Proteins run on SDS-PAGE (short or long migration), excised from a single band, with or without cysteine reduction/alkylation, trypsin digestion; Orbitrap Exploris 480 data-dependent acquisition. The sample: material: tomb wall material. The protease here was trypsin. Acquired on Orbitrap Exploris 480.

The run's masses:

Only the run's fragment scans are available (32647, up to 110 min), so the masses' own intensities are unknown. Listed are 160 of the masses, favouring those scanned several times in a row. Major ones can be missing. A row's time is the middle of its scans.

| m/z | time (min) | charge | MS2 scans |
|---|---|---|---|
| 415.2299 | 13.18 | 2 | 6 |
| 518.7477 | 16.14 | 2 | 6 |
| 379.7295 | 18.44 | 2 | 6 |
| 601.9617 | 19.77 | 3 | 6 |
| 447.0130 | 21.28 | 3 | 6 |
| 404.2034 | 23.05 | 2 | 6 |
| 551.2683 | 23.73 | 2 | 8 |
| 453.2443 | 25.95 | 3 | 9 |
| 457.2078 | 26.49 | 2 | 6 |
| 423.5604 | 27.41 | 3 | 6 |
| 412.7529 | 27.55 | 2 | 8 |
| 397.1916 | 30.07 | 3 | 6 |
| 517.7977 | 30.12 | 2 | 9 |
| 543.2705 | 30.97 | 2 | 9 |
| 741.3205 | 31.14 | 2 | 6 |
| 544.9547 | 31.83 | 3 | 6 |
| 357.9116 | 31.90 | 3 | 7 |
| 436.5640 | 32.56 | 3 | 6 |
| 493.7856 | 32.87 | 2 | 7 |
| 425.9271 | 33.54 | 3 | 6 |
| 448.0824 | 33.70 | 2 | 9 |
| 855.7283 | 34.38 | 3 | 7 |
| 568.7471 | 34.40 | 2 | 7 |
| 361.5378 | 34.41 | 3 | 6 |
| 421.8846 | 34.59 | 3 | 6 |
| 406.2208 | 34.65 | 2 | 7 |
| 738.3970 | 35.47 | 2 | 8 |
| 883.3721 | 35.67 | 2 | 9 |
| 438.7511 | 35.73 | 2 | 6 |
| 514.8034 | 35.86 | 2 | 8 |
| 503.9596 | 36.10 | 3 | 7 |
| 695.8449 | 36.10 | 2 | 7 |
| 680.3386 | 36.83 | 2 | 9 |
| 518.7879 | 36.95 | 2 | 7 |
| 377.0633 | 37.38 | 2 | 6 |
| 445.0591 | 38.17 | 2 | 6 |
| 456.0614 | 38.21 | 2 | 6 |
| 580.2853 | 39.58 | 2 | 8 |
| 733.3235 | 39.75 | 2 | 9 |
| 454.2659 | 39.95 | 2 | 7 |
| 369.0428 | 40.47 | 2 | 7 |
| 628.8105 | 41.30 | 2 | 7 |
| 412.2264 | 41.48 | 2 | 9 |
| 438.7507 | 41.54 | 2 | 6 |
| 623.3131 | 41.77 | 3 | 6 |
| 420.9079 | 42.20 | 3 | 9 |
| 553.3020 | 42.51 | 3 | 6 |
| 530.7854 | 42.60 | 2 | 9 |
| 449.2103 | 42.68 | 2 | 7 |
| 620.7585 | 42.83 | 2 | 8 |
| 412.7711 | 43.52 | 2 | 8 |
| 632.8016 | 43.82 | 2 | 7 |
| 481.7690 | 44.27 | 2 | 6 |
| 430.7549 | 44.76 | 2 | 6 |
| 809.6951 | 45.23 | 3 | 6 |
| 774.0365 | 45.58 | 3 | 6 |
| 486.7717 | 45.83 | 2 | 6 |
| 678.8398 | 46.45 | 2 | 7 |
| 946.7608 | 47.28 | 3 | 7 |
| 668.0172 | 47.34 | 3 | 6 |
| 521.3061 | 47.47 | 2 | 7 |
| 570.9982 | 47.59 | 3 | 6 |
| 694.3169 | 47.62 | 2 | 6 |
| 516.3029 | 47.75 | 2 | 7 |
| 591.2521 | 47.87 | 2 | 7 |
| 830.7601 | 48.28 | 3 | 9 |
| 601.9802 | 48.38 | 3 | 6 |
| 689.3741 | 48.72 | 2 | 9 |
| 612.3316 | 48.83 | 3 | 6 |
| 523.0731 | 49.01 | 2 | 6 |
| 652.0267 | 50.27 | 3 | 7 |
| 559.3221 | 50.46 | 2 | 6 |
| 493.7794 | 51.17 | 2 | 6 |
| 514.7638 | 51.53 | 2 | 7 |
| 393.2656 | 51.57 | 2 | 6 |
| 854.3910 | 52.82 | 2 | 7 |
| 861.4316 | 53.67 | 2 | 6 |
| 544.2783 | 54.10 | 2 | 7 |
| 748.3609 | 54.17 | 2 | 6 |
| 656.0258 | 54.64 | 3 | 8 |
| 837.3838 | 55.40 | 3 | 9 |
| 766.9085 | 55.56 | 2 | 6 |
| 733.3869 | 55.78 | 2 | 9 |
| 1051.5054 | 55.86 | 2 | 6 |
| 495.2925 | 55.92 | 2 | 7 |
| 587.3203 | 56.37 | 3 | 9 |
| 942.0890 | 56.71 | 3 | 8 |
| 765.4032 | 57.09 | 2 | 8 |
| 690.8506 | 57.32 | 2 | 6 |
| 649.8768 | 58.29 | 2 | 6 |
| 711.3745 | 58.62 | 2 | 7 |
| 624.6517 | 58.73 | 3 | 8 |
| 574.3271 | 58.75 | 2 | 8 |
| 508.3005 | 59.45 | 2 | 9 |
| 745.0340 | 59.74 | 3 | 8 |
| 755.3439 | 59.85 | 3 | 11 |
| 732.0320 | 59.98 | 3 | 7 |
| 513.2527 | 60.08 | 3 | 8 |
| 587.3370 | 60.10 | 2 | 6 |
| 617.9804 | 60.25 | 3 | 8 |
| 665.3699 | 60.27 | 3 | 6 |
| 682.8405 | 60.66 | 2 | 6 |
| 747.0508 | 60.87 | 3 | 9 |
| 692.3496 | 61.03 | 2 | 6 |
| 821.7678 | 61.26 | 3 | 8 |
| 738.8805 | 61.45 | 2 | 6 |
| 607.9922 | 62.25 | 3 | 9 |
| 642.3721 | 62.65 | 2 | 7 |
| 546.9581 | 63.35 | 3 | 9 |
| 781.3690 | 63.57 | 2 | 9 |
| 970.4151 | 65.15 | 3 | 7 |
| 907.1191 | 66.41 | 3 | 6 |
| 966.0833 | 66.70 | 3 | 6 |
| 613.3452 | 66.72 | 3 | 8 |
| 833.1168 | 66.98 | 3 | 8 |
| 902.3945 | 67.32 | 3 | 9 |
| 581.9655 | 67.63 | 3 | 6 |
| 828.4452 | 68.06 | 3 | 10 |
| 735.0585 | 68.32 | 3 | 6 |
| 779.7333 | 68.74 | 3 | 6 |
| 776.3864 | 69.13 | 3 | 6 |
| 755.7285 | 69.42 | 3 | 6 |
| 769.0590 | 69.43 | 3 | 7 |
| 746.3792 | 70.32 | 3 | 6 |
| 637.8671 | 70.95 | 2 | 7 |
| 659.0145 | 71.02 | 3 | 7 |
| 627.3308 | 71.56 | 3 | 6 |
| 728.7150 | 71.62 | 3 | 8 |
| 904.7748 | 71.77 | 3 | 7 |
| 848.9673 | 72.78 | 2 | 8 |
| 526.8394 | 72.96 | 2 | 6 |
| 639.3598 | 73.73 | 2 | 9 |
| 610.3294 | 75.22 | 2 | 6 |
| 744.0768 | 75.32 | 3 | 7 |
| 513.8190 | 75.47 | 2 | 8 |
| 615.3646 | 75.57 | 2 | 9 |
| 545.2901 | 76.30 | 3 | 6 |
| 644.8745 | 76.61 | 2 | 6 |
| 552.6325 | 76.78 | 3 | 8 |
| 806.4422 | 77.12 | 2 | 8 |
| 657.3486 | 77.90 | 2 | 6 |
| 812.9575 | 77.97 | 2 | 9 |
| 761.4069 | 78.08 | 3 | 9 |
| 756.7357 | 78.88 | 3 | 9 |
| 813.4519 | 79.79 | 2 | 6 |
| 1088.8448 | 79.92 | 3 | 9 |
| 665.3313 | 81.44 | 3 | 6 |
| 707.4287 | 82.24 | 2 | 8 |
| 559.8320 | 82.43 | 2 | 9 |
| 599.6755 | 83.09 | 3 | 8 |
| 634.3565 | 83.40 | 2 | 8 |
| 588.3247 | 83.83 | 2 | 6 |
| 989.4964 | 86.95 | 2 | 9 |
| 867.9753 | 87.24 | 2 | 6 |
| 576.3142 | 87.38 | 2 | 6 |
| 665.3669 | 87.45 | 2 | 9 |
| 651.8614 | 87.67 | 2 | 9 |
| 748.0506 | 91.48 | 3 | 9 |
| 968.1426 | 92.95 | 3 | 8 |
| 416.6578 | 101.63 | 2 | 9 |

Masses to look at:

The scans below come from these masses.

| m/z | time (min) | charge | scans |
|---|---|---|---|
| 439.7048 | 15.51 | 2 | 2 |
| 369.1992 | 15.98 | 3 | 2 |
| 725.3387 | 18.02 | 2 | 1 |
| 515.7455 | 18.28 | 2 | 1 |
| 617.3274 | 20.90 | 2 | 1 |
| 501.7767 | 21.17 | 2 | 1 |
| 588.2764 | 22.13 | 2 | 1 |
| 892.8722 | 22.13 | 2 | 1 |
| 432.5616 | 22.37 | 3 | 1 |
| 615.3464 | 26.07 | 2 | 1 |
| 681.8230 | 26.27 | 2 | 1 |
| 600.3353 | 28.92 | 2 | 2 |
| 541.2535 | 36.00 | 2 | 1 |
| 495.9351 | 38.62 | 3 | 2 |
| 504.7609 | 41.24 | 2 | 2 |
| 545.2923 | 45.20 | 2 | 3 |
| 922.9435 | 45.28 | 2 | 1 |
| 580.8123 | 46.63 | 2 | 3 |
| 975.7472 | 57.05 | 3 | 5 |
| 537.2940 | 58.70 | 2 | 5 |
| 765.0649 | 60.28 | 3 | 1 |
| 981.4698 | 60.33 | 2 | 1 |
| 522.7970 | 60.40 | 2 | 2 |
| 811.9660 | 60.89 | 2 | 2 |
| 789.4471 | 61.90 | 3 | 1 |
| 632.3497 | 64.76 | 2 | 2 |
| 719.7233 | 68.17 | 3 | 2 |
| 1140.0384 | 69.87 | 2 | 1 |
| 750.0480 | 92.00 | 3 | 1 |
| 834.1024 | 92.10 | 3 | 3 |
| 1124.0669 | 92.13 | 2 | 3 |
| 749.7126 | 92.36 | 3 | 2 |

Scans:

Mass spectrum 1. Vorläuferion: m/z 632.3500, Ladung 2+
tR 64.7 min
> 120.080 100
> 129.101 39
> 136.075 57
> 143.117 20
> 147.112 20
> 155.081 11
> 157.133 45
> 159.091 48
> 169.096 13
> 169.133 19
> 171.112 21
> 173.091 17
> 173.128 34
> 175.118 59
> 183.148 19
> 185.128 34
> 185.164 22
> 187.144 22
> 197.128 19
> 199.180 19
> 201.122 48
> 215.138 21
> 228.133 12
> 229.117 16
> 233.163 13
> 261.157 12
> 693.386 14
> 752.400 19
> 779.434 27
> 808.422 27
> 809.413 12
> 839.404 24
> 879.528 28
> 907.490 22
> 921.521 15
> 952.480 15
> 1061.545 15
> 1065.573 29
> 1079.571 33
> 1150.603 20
Best match: LAGTIDELIYR (99%)
Explained peaks: 175.118 is y1, 693.386 is y5, 808.422 is y6, 921.521 is y7, 1079.571 is y9, 1150.603 is y10, 185.128 is b2, 1061.545 is y9-H2O, 157.133 is a2, 136.075 is imm. Y

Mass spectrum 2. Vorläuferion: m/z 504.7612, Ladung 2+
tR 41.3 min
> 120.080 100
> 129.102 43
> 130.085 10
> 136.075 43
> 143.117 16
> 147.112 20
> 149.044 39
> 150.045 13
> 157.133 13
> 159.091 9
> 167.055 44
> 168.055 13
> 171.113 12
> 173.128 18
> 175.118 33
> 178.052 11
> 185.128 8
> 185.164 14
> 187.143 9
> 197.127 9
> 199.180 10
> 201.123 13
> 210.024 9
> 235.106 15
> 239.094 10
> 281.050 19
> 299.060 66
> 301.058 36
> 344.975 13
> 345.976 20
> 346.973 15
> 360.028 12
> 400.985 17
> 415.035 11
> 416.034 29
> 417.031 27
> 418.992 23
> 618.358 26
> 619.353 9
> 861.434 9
Best match: FDQPGLGFK (90%)
Explained peaks: 147.112 is y1, 618.358 is y6, 861.434 is y8, 129.102 is y1-H2O, 130.085 is y1-NH3, 235.106 is a2, 120.080 is imm. F

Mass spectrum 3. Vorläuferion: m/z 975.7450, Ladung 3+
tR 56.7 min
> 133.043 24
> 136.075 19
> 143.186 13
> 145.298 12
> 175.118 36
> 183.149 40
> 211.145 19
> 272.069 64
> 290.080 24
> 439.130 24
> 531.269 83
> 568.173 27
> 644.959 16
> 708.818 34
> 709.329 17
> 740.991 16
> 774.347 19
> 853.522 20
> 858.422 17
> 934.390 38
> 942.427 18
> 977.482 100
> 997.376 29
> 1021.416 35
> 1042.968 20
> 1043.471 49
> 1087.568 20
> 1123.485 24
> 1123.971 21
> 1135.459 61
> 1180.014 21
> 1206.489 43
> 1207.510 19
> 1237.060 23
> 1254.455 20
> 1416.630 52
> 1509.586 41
Best match: [+42.0106]-SC[+57.0215]YDLC[+57.0215]RPC[+57.0215]GPTPLANSC[+57.0215]NEPC[+57.0215]VR (99%)
Explained peaks: 175.118 is y1, 531.269 is y4, 774.347 is y6, 934.390 is y7, 1021.416 is y8, 1135.459 is y9, 1206.489 is y10, 1416.630 is y12, 708.818 is y12²⁺, 1042.968 is y18²⁺, 290.080 is b2, 568.173 is b4, 997.376 is b7, 1254.455 is b9, 1509.586 is b12, 272.069 is b2-H2O, 183.149 is PL-CO internal, 211.145 is PL internal, 439.130 is C[+57.0215]YD internal, 133.043 is imm. C(cam), 136.075 is imm. Y

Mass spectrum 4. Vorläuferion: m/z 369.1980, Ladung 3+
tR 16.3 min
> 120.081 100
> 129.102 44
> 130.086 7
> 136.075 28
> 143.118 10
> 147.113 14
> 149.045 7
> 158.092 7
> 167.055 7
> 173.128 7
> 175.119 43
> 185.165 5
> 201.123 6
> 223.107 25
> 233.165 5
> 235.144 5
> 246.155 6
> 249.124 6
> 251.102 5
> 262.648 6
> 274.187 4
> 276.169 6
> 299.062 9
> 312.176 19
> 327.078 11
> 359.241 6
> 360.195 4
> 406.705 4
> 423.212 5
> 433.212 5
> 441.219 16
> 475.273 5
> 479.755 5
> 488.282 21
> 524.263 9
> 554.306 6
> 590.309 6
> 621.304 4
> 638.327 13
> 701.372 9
Best match: FKEFIEHR (99%)
Explained peaks: 175.119 is y1, 312.176 is y2, 441.219 is y3, 554.306 is y4, 701.372 is y5, 479.755 is y7²⁺, 276.169 is b2, 158.092 is y1-NH3, 423.212 is y3-H2O, 406.705 is y6-H2O²⁺, 120.081 is imm. F

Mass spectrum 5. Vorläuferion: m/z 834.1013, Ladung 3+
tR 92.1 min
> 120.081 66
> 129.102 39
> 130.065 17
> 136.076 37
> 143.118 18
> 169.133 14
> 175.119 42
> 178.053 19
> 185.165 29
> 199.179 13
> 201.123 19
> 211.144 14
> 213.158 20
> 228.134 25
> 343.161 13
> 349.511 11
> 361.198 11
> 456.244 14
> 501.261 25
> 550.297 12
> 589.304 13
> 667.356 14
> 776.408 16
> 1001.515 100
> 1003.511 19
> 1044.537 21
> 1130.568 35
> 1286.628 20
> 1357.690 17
Best match: VLDGAVAVFDGVAGVEPQSQTVWR (90%)
Explained peaks: 175.119 is y1, 361.198 is y2, 776.408 is y6, 1001.515 is y8, 501.261 is y8²⁺, 1130.568 is y9, 1286.628 is y11, 1357.690 is y12, 213.158 is b2, 456.244 is b5, 1044.537 is b11, 185.165 is a2, 201.123 is TV internal, 228.134 is GAV internal, 343.161 is DGAV internal, 120.081 is imm. F

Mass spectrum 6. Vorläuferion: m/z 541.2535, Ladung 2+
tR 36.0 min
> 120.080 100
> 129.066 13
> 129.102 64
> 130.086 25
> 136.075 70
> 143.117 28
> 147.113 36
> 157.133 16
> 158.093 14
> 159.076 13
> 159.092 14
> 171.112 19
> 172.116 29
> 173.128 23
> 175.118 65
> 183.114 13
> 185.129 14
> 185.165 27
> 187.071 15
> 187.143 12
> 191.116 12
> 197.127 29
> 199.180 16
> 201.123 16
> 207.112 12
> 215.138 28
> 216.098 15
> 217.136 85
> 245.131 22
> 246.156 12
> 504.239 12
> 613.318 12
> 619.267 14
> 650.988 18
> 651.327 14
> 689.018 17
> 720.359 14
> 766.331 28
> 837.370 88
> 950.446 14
Best match: MIAFN[+0.9840]EEAR (99%)
Explained peaks: 175.118 is y1, 246.156 is y2, 504.239 is y4, 619.267 is y5, 766.331 is y6, 837.370 is y7, 950.446 is y8, 245.131 is b2, 158.093 is y1-NH3, 217.136 is a2, 157.133 is IA-CO internal, 185.129 is IA internal, 120.080 is imm. F

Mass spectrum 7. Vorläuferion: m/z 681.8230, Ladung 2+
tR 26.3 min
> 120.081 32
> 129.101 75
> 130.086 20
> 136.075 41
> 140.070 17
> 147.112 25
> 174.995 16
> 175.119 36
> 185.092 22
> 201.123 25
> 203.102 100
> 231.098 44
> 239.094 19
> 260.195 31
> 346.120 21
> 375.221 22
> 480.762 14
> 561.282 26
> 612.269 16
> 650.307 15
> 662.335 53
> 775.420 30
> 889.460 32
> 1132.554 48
Best match: TEDGANITADDIK (99%)
Explained peaks: 147.112 is y1, 260.195 is y2, 375.221 is y3, 561.282 is y5, 662.335 is y6, 775.420 is y7, 889.460 is y8, 480.762 is y9²⁺, 1132.554 is y11, 231.098 is b2, 346.120 is b3, 129.101 is y1-H2O, 130.086 is y1-NH3, 203.102 is a2

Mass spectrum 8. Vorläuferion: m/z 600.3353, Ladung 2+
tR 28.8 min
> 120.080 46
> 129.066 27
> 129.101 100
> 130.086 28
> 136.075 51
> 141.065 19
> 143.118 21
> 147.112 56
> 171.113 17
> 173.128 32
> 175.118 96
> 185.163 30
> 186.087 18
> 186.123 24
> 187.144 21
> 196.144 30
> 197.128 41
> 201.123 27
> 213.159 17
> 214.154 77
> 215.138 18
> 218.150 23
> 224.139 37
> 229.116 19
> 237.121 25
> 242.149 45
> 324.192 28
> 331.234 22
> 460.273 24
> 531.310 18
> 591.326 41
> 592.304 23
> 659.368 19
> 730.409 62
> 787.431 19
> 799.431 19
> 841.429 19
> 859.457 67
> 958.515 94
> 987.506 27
Best match: QLVEAQAELAK (99%)
Explained peaks: 147.112 is y1, 218.150 is y2, 331.234 is y3, 460.273 is y4, 531.310 is y5, 659.368 is y6, 730.409 is y7, 859.457 is y8, 958.515 is y9, 242.149 is b2, 129.101 is y1-H2O, 130.086 is y1-NH3, 201.123 is y2-NH3, 841.429 is y8-H2O, 224.139 is b2-H2O, 324.192 is b3-NH3, 214.154 is a2, 591.326 is parent-H2O²⁺, 185.163 is LV-CO internal, 213.159 is LV internal, 229.116 is VE internal

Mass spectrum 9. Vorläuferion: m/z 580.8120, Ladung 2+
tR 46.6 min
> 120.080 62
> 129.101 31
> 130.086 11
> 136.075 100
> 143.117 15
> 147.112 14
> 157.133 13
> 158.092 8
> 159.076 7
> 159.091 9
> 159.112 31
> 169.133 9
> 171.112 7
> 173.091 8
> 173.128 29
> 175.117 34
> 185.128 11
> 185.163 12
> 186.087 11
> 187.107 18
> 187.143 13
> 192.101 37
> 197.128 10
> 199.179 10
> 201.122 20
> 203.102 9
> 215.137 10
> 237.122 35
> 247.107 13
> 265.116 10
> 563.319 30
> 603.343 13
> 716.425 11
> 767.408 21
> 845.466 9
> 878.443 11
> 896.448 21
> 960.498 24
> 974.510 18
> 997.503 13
Best match: SVEELELSVR (99%)
Explained peaks: 175.117 is y1, 603.343 is y5, 716.425 is y6, 845.466 is y7, 974.510 is y8, 187.107 is b2, 158.092 is y1-NH3, 159.112 is a2

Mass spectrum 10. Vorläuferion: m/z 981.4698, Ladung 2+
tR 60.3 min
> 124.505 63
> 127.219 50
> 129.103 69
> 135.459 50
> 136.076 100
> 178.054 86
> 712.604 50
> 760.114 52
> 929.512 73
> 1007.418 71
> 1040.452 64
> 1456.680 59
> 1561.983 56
Best match: KDYVRTC[+57.0215]IM[+15.9949]NNGVGYR (60%)
Explained peaks: 1456.680 is y12, 136.076 is imm. Y

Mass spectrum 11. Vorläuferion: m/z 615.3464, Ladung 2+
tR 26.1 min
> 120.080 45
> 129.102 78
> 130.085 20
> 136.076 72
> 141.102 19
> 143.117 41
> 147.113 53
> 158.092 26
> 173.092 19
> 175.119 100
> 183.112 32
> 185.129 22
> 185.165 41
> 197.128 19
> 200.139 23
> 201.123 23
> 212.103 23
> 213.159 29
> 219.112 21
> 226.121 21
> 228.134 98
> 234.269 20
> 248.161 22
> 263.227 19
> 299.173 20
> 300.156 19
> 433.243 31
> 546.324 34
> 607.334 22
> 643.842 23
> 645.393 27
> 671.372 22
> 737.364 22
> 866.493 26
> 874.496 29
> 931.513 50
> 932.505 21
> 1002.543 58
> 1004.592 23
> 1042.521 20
Best match: VTPGTQVINATK at M+1 (90%)
Explained peaks: 147.113 is y1, 248.161 is y2, 433.243 is y4, 546.324 is y5, 645.393 is y6, 874.496 is y8, 931.513 is y9, 201.123 is b2, 129.102 is y1-H2O, 130.085 is y1-NH3, 183.112 is b2-H2O, 299.173 is INA internal

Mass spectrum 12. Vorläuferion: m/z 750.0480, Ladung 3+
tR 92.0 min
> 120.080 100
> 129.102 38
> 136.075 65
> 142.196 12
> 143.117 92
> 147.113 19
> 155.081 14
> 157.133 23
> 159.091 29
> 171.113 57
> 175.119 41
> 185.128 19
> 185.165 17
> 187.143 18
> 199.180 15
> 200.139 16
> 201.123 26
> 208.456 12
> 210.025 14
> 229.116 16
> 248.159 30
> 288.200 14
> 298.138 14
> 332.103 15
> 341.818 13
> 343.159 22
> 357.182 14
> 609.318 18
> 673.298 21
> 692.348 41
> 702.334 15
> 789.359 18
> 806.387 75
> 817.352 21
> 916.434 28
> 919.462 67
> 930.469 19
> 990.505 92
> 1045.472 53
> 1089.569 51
Best match: AVDSLDTDVEIVAINDLTDTK at M+1 (99%)
Explained peaks: 147.113 is y1, 248.159 is y2, 692.348 is y6, 806.387 is y7, 919.462 is y8, 990.505 is y9, 1089.569 is y10, 171.113 is b2, 702.334 is b7, 817.352 is b8, 916.434 is b9, 1045.472 is b10, 129.102 is y1-H2O, 789.359 is y7-NH3, 143.117 is a2, 157.133 is AI-CO internal, 185.128 is AI internal, 201.123 is SL internal, 229.116 is LD internal, 343.159 is IND internal

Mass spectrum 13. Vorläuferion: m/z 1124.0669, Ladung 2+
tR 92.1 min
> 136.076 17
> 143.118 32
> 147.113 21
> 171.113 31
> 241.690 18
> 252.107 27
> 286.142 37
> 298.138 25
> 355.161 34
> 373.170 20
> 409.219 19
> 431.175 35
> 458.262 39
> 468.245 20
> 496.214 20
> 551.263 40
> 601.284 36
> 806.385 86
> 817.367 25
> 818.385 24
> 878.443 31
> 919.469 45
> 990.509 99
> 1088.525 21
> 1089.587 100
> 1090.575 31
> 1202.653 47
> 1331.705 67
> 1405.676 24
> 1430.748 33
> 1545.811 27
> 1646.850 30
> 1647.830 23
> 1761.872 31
Best match: AVDSLDTDVEIVAINDLTDTK (99%)
Explained peaks: 147.113 is y1, 806.385 is y7, 919.469 is y8, 990.509 is y9, 1089.587 is y10, 1202.653 is y11, 1331.705 is y12, 1430.748 is y13, 1545.811 is y14, 1646.850 is y15, 1761.872 is y16, 171.113 is b2, 286.142 is b3, 373.170 is b4, 601.284 is b6, 817.367 is b8, 355.161 is b4-H2O, 468.245 is b5-H2O, 143.118 is a2, 431.175 is DSLD internal

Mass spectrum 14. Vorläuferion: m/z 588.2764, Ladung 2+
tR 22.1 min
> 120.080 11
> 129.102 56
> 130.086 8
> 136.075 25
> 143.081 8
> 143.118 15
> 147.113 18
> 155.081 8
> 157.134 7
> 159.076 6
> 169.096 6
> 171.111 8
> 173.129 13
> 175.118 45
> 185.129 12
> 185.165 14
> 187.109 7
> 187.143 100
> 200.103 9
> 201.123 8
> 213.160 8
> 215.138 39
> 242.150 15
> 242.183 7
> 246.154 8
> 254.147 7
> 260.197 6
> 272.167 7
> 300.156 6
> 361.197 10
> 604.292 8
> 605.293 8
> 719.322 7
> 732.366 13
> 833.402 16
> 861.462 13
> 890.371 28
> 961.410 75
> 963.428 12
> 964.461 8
Best match: TLAGNDNEWR (99%)
Explained peaks: 175.118 is y1, 361.197 is y2, 890.371 is y7, 961.410 is y8, 215.138 is b2, 187.143 is a2, 157.134 is LA-CO internal, 185.129 is LA internal, 242.150 is LAG internal

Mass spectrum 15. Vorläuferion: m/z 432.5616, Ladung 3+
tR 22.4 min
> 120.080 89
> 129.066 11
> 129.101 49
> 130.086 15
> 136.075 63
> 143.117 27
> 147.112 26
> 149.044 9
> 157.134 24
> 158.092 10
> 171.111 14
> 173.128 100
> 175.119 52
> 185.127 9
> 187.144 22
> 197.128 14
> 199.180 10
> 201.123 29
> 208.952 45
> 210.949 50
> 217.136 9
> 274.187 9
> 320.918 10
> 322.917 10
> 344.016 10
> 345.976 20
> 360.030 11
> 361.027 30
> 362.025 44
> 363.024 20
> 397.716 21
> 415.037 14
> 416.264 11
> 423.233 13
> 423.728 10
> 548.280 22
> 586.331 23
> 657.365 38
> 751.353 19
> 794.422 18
Best match: SLDSVHASGPLGR (90%)
Explained peaks: 175.119 is y1, 586.331 is y6, 657.365 is y7, 794.422 is y8, 397.716 is y8²⁺, 548.280 is y11²⁺, 201.123 is b2, 158.092 is y1-NH3, 173.128 is a2

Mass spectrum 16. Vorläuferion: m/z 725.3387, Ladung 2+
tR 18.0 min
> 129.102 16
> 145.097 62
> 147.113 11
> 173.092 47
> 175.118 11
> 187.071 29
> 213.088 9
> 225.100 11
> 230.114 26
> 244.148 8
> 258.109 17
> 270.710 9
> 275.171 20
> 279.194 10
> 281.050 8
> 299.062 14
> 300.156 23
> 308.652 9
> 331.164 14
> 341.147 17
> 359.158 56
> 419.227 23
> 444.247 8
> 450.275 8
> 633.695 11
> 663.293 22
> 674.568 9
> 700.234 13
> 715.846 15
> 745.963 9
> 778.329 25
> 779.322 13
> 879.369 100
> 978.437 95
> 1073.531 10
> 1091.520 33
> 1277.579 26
Best match: TAGEIVTDEDGSGAK (99%)
Explained peaks: 147.113 is y1, 275.171 is y3, 419.227 is y5, 663.293 is y7, 879.369 is y9, 978.437 is y10, 1091.520 is y11, 1277.579 is y13, 173.092 is b2, 230.114 is b3, 359.158 is b4, 129.102 is y1-H2O, 341.147 is b4-H2O, 145.097 is a2, 331.164 is a4, 187.071 is GE internal, 258.109 is AGE internal, 300.156 is GEI internal

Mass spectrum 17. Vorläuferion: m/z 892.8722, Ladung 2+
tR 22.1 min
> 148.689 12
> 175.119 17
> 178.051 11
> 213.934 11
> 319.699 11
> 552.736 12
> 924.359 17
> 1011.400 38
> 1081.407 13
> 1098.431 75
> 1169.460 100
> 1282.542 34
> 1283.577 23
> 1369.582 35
Best match: C[+57.0215]GPTSLASSC[+57.0215]NESC[+57.0215]VR (90%)
Explained peaks: 175.119 is y1, 924.359 is y7, 1011.400 is y8, 1098.431 is y9, 1169.460 is y10, 1282.542 is y11, 1369.582 is y12, 1081.407 is y9-NH3

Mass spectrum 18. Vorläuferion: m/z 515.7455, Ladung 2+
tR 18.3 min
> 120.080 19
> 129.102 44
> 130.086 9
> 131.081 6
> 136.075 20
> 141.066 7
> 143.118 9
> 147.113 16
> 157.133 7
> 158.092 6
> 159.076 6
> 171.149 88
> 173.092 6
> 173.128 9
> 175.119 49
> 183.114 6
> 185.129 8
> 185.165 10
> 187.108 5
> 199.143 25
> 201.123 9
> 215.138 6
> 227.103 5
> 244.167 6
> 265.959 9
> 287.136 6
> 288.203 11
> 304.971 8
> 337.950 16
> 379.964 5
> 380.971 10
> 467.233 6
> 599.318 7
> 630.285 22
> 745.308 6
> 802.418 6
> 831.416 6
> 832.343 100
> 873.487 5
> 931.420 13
Best match: VVSDDGGPER (99%)
Explained peaks: 175.119 is y1, 745.308 is y7, 832.343 is y8, 931.420 is y9, 199.143 is b2, 630.285 is b7, 158.092 is y1-NH3, 287.136 is y2-NH3, 171.149 is a2, 187.108 is VS internal, 227.103 is PE internal

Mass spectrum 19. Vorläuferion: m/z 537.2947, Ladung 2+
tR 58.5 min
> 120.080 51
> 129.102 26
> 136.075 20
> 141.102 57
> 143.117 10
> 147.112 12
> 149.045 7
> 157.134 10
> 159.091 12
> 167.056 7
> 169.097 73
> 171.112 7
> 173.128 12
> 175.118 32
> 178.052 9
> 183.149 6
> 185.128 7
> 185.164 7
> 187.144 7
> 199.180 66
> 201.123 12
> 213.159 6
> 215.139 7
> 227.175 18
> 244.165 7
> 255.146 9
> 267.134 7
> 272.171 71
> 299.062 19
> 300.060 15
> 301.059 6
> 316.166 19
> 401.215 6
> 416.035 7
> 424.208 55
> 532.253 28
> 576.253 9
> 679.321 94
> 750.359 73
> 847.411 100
Best match: LIPAFMEPR (99%)
Explained peaks: 175.118 is y1, 272.171 is y2, 401.215 is y3, 532.253 is y4, 679.321 is y5, 750.359 is y6, 847.411 is y7, 424.208 is y7²⁺, 227.175 is b2, 255.146 is y2-NH3, 199.180 is a2, 141.102 is PA-CO internal, 169.097 is PA internal, 316.166 is PAF internal, 120.080 is imm. F

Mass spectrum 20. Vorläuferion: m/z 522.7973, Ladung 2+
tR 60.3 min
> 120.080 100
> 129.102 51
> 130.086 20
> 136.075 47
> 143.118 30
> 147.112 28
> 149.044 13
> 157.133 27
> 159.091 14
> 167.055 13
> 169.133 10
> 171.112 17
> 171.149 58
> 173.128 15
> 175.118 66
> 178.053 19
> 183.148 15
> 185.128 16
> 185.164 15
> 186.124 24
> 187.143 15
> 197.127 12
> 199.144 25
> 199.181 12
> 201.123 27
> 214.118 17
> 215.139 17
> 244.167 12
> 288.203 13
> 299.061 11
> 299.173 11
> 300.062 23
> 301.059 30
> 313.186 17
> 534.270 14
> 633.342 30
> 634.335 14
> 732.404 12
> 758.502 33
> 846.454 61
Best match: VVNVVDIMR (50%); or VVNVVDLMR (50%)
Explained peaks (top candidate): 175.118 is y1, 534.270 is y4, 633.342 is y5, 732.404 is y6, 846.454 is y7, 199.144 is b2, 313.186 is b3, 171.149 is a2

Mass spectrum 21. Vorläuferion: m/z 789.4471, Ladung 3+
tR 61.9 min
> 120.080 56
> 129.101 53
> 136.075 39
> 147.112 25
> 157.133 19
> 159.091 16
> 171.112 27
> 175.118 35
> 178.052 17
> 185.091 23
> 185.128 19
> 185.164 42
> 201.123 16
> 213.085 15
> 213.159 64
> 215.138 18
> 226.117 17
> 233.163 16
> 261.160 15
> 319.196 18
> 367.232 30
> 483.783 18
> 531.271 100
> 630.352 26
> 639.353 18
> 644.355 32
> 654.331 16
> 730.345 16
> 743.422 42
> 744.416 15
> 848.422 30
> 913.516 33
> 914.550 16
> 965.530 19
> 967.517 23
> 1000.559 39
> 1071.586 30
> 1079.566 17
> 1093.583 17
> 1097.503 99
Best match: IVVKPLDAEQTTASGLVIPDTAK (90%)
Explained peaks: 147.112 is y1, 319.196 is y3, 531.271 is y5, 644.355 is y6, 743.422 is y7, 913.516 is y9, 1000.559 is y10, 1071.586 is y11, 213.159 is b2, 129.101 is y1-H2O, 201.123 is y2-NH3, 639.353 is b12-H2O²⁺, 185.164 is a2

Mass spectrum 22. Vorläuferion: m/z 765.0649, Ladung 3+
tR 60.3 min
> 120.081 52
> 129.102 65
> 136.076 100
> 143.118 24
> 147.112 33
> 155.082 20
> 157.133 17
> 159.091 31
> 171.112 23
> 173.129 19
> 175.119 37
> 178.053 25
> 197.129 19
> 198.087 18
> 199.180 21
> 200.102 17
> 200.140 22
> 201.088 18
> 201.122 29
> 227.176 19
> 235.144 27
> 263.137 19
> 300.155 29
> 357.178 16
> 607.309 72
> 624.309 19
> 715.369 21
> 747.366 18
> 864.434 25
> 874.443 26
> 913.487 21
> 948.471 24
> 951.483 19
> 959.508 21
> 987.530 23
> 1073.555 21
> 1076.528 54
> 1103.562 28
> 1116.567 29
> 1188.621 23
Best match: VYEAIVKGENIPDSGIPESFK at M+1 (90%)
Explained peaks: 147.112 is y1, 607.309 is y5, 864.434 is y8, 1076.528 is y10, 263.137 is b2, 1103.562 is b10, 1073.555 is b20²⁺, 129.102 is y1-H2O, 235.144 is a2, 357.178 is ENI internal, 120.081 is imm. F, 136.076 is imm. Y

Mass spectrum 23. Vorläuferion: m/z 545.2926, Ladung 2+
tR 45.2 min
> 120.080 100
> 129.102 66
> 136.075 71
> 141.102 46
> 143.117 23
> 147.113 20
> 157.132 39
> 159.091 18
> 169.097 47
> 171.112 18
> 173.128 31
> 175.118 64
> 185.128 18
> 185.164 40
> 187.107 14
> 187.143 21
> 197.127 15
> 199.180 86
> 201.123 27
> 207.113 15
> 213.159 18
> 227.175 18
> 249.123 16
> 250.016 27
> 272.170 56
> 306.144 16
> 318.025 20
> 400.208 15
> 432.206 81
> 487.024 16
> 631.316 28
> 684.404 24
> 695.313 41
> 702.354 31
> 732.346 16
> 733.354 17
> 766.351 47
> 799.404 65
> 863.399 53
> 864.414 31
Against scan 19, the neutral mass is about 16.00 Da heavier. The peaks in common include that scan's b2, y1 and y2. Shifted by that mass, divided by the ion's charge: that scan's y5 to 695.313, y6 to 766.351, y7 to 863.399, y7²⁺ to 432.206.
Best match: LIPAFM[+15.9949]EPR (99%)
Explained peaks: 175.118 is y1, 272.170 is y2, 695.313 is y5, 766.351 is y6, 863.399 is y7, 432.206 is y7²⁺, 227.175 is b2, 631.316 is y5-CH4SO, 702.354 is y6-CH4SO, 799.404 is y7-CH4SO, 400.208 is y7-CH4SO²⁺, 199.180 is a2, 120.080 is imm. F

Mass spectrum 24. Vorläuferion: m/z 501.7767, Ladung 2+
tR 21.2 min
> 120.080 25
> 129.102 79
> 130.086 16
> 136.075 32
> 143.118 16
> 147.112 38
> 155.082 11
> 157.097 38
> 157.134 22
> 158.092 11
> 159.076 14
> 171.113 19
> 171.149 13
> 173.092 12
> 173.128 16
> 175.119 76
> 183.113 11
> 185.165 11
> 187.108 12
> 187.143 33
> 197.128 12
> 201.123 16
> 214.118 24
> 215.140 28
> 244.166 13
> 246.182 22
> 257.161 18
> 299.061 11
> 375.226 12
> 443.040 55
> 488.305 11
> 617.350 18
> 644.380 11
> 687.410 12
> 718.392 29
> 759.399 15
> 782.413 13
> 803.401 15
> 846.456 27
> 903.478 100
Best match: VGGATEVE[+14.0157]VK (55%); or VGGATE[+14.0157]VEVK (25%)
Explained peaks (top candidate): 147.112 is y1, 246.182 is y2, 488.305 is y4, 617.350 is y5, 718.392 is y6, 846.456 is y8, 903.478 is y9, 157.097 is b2, 214.118 is b3, 130.086 is y1-NH3, 129.102 is a2, 155.082 is AT-H2O internal, 173.092 is AT internal

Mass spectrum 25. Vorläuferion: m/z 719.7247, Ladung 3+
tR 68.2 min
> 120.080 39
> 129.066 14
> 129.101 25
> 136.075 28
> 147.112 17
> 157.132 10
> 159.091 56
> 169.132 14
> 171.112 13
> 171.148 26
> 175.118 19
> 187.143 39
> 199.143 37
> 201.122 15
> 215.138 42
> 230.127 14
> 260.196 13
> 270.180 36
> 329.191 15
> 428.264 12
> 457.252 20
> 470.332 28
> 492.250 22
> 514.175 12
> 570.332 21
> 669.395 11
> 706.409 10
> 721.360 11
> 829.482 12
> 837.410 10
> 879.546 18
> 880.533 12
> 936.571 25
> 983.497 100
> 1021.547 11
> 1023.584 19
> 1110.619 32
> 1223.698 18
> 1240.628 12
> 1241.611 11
Best match: GAENEIGRIPVDSIYSPVLK (90%)
Explained peaks: 147.112 is y1, 260.196 is y2, 706.409 is y6, 1021.547 is y9, 129.066 is b2, 129.101 is y1-H2O, 136.075 is imm. Y

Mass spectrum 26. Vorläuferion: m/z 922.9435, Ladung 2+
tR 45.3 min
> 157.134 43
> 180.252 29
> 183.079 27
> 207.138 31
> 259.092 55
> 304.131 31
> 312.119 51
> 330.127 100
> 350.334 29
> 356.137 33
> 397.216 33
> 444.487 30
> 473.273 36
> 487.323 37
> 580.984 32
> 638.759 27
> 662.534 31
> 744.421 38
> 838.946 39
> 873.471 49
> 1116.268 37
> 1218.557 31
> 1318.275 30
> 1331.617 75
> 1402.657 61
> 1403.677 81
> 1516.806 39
Best match: EEALADEDVEQEQIVK (90%)
Explained peaks: 487.323 is y4, 744.421 is y6, 873.471 is y7, 1331.617 is y11, 1402.657 is y12, 259.092 is b2, 330.127 is b3, 312.119 is b3-H2O

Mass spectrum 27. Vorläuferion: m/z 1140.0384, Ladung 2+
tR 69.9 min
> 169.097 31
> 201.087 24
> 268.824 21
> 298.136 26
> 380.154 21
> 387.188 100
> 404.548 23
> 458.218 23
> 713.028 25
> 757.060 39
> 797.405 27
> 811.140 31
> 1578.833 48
Best match: AAEDPSILAGGAAEPAAAEEAPAEA (60%)
Explained peaks: 387.188 is y4, 458.218 is y5, 797.405 is b8, 201.087 is y2-H2O

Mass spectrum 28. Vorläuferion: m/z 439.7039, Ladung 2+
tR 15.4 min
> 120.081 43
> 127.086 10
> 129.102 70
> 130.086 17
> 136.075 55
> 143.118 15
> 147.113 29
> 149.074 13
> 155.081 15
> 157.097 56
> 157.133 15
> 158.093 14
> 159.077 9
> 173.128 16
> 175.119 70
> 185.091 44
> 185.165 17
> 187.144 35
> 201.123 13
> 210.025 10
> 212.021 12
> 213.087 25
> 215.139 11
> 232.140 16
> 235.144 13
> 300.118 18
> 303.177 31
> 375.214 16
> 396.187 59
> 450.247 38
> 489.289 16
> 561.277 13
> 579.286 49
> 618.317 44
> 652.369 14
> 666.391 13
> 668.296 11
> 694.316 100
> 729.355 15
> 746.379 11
Best match: SPDEFAGR (99%)
Explained peaks: 175.119 is y1, 232.140 is y2, 303.177 is y3, 450.247 is y4, 579.286 is y5, 694.316 is y6, 396.187 is y7²⁺, 185.091 is b2, 300.118 is b3, 158.093 is y1-NH3, 561.277 is y5-H2O, 157.097 is a2, 213.087 is PD internal, 120.081 is imm. F

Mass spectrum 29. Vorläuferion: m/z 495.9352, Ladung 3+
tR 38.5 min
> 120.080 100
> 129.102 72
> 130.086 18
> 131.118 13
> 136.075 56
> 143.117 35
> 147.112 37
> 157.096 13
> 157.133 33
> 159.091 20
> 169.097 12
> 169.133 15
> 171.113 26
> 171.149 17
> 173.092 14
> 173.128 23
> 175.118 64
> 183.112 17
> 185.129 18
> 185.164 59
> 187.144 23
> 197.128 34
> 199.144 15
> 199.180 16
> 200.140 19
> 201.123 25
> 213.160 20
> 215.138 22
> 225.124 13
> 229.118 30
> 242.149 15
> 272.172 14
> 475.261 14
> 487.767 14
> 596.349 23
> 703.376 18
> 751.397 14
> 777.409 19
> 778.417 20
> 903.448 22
Best match: IQVEIAEIDDRGK (90%)
Explained peaks: 147.112 is y1, 475.261 is y4, 703.376 is y6, 903.448 is y8, 242.149 is b2, 129.102 is y1-H2O, 130.086 is y1-NH3, 225.124 is b2-NH3

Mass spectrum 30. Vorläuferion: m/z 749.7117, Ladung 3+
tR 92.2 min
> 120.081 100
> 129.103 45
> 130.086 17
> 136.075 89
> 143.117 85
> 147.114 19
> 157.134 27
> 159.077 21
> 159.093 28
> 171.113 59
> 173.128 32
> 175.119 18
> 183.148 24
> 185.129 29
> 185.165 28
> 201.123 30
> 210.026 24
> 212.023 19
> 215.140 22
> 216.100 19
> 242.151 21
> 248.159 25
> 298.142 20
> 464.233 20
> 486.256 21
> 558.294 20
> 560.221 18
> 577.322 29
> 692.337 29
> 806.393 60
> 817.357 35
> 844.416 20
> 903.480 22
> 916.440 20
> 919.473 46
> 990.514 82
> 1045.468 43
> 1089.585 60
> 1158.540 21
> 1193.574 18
The same neutral mass as scan 13, at another charge and at about the same time. The peaks in common include scan 13's b2, b8, y1, y7, y8, y9 and y10.
Best match: AVDSLDTDVEIVAINDLTDTK (99%)
Explained peaks: 147.114 is y1, 248.159 is y2, 464.233 is y4, 577.322 is y5, 692.337 is y6, 806.393 is y7, 919.473 is y8, 990.514 is y9, 1089.585 is y10, 171.113 is b2, 486.256 is b5, 817.357 is b8, 916.440 is b9, 1045.468 is b10, 1158.540 is b11, 129.103 is y1-H2O, 130.086 is y1-NH3, 143.117 is a2, 157.134 is AI-CO internal, 173.128 is SL-CO internal, 185.129 is AI internal, 201.123 is SL internal, 215.140 is LT internal

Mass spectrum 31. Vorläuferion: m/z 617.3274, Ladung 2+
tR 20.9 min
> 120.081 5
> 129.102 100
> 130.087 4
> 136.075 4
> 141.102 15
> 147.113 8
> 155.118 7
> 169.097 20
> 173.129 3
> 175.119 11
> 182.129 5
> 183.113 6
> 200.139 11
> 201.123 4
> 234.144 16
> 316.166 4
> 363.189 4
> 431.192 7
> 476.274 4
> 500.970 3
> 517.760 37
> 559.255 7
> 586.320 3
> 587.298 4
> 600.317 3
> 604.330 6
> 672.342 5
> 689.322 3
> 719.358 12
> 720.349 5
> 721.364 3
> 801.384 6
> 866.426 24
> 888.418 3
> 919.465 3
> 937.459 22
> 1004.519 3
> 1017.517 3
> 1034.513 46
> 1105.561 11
Best match: KAPAFDQLESK (99%)
Explained peaks: 147.113 is y1, 234.144 is y2, 363.189 is y3, 476.274 is y4, 604.330 is y5, 719.358 is y6, 866.426 is y7, 937.459 is y8, 1034.513 is y9, 517.760 is y9²⁺, 1105.561 is y10, 200.139 is b2, 129.102 is y1-H2O, 130.087 is y1-NH3, 586.320 is y5-H2O, 587.298 is y5-NH3, 919.465 is y8-H2O, 182.129 is b2-H2O, 183.113 is b2-NH3, 141.102 is AP-CO internal, 169.097 is AP internal, 316.166 is PAF internal, 431.192 is PAFD internal, 559.255 is PAFDQ internal, 120.081 is imm. F

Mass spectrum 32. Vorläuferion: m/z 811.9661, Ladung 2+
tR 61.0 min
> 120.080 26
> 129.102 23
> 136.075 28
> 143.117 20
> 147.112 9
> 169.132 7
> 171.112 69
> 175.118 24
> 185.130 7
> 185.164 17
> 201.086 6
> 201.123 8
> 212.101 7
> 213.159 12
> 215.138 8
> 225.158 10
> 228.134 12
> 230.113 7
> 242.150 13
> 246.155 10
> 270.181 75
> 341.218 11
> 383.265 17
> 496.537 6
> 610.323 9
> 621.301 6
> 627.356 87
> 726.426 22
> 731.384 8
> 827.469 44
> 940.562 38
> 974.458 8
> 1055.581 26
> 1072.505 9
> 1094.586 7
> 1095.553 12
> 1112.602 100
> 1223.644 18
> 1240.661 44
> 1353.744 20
Best match: AVVLQGDLTVPANVAR (99%)
Explained peaks: 175.118 is y1, 246.155 is y2, 627.356 is y6, 726.426 is y7, 827.469 is y8, 940.562 is y9, 1055.581 is y10, 1112.602 is y11, 1240.661 is y12, 1353.744 is y13, 171.112 is b2, 270.181 is b3, 383.265 is b4, 610.323 is y6-NH3, 1094.586 is y11-H2O, 1223.644 is y12-NH3, 143.117 is a2, 185.164 is VL-CO internal, 201.123 is TV internal, 213.159 is VL internal, 215.138 is LT internal, 242.150 is LQ internal, 341.218 is VLQ internal

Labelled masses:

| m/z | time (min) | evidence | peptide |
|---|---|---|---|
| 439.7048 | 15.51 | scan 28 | SPDEFAGR |
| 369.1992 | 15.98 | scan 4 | FKEFIEHR |
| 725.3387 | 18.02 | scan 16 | TAGEIVTDEDGSGAK |
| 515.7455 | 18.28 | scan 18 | VVSDDGGPER |
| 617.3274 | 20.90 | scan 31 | KAPAFDQLESK |
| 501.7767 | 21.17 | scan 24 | VGGATEVE[+14.0157]VK (uncertain) |
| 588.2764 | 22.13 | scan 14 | TLAGNDNEWR |
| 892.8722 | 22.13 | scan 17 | C[+57.0215]GPTSLASSC[+57.0215]NESC[+57.0215]VR |
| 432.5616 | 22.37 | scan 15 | SLDSVHASGPLGR |
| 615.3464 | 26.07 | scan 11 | VTPGTQVINATK at M+1 |
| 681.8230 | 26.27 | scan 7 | TEDGANITADDIK |
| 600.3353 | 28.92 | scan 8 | QLVEAQAELAK |
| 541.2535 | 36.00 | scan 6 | MIAFN[+0.9840]EEAR |
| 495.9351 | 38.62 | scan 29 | IQVEIAEIDDRGK |
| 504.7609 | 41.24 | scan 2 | FDQPGLGFK |
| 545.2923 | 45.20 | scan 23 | LIPAFM[+15.9949]EPR |
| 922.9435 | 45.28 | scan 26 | EEALADEDVEQEQIVK |
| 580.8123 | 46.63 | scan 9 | SVEELELSVR |
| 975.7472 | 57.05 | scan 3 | [+42.0106]-SC[+57.0215]YDLC[+57.0215]RPC[+57.0215]GPTPLANSC[+57.0215]NEPC[+57.0215]VR |
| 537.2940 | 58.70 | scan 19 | LIPAFMEPR |
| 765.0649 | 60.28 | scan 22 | VYEAIVKGENIPDSGIPESFK at M+1 |
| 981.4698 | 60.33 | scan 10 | KDYVRTC[+57.0215]IM[+15.9949]NNGVGYR (uncertain) |
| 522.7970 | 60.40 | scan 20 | VVNVVDIMR (I or L uncertain) |
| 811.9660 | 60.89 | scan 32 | AVVLQGDLTVPANVAR |
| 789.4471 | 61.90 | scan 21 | IVVKPLDAEQTTASGLVIPDTAK |
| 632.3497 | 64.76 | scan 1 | LAGTIDELIYR |
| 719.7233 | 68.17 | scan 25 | GAENEIGRIPVDSIYSPVLK |
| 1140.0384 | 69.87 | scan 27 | AAEDPSILAGGAAEPAAAEEAPAEA (uncertain) |
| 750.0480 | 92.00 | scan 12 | AVDSLDTDVEIVAINDLTDTK at M+1 |
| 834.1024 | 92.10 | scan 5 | VLDGAVAVFDGVAGVEPQSQTVWR |
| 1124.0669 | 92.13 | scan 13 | AVDSLDTDVEIVAINDLTDTK |
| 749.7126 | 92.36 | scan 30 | AVDSLDTDVEIVAINDLTDTK |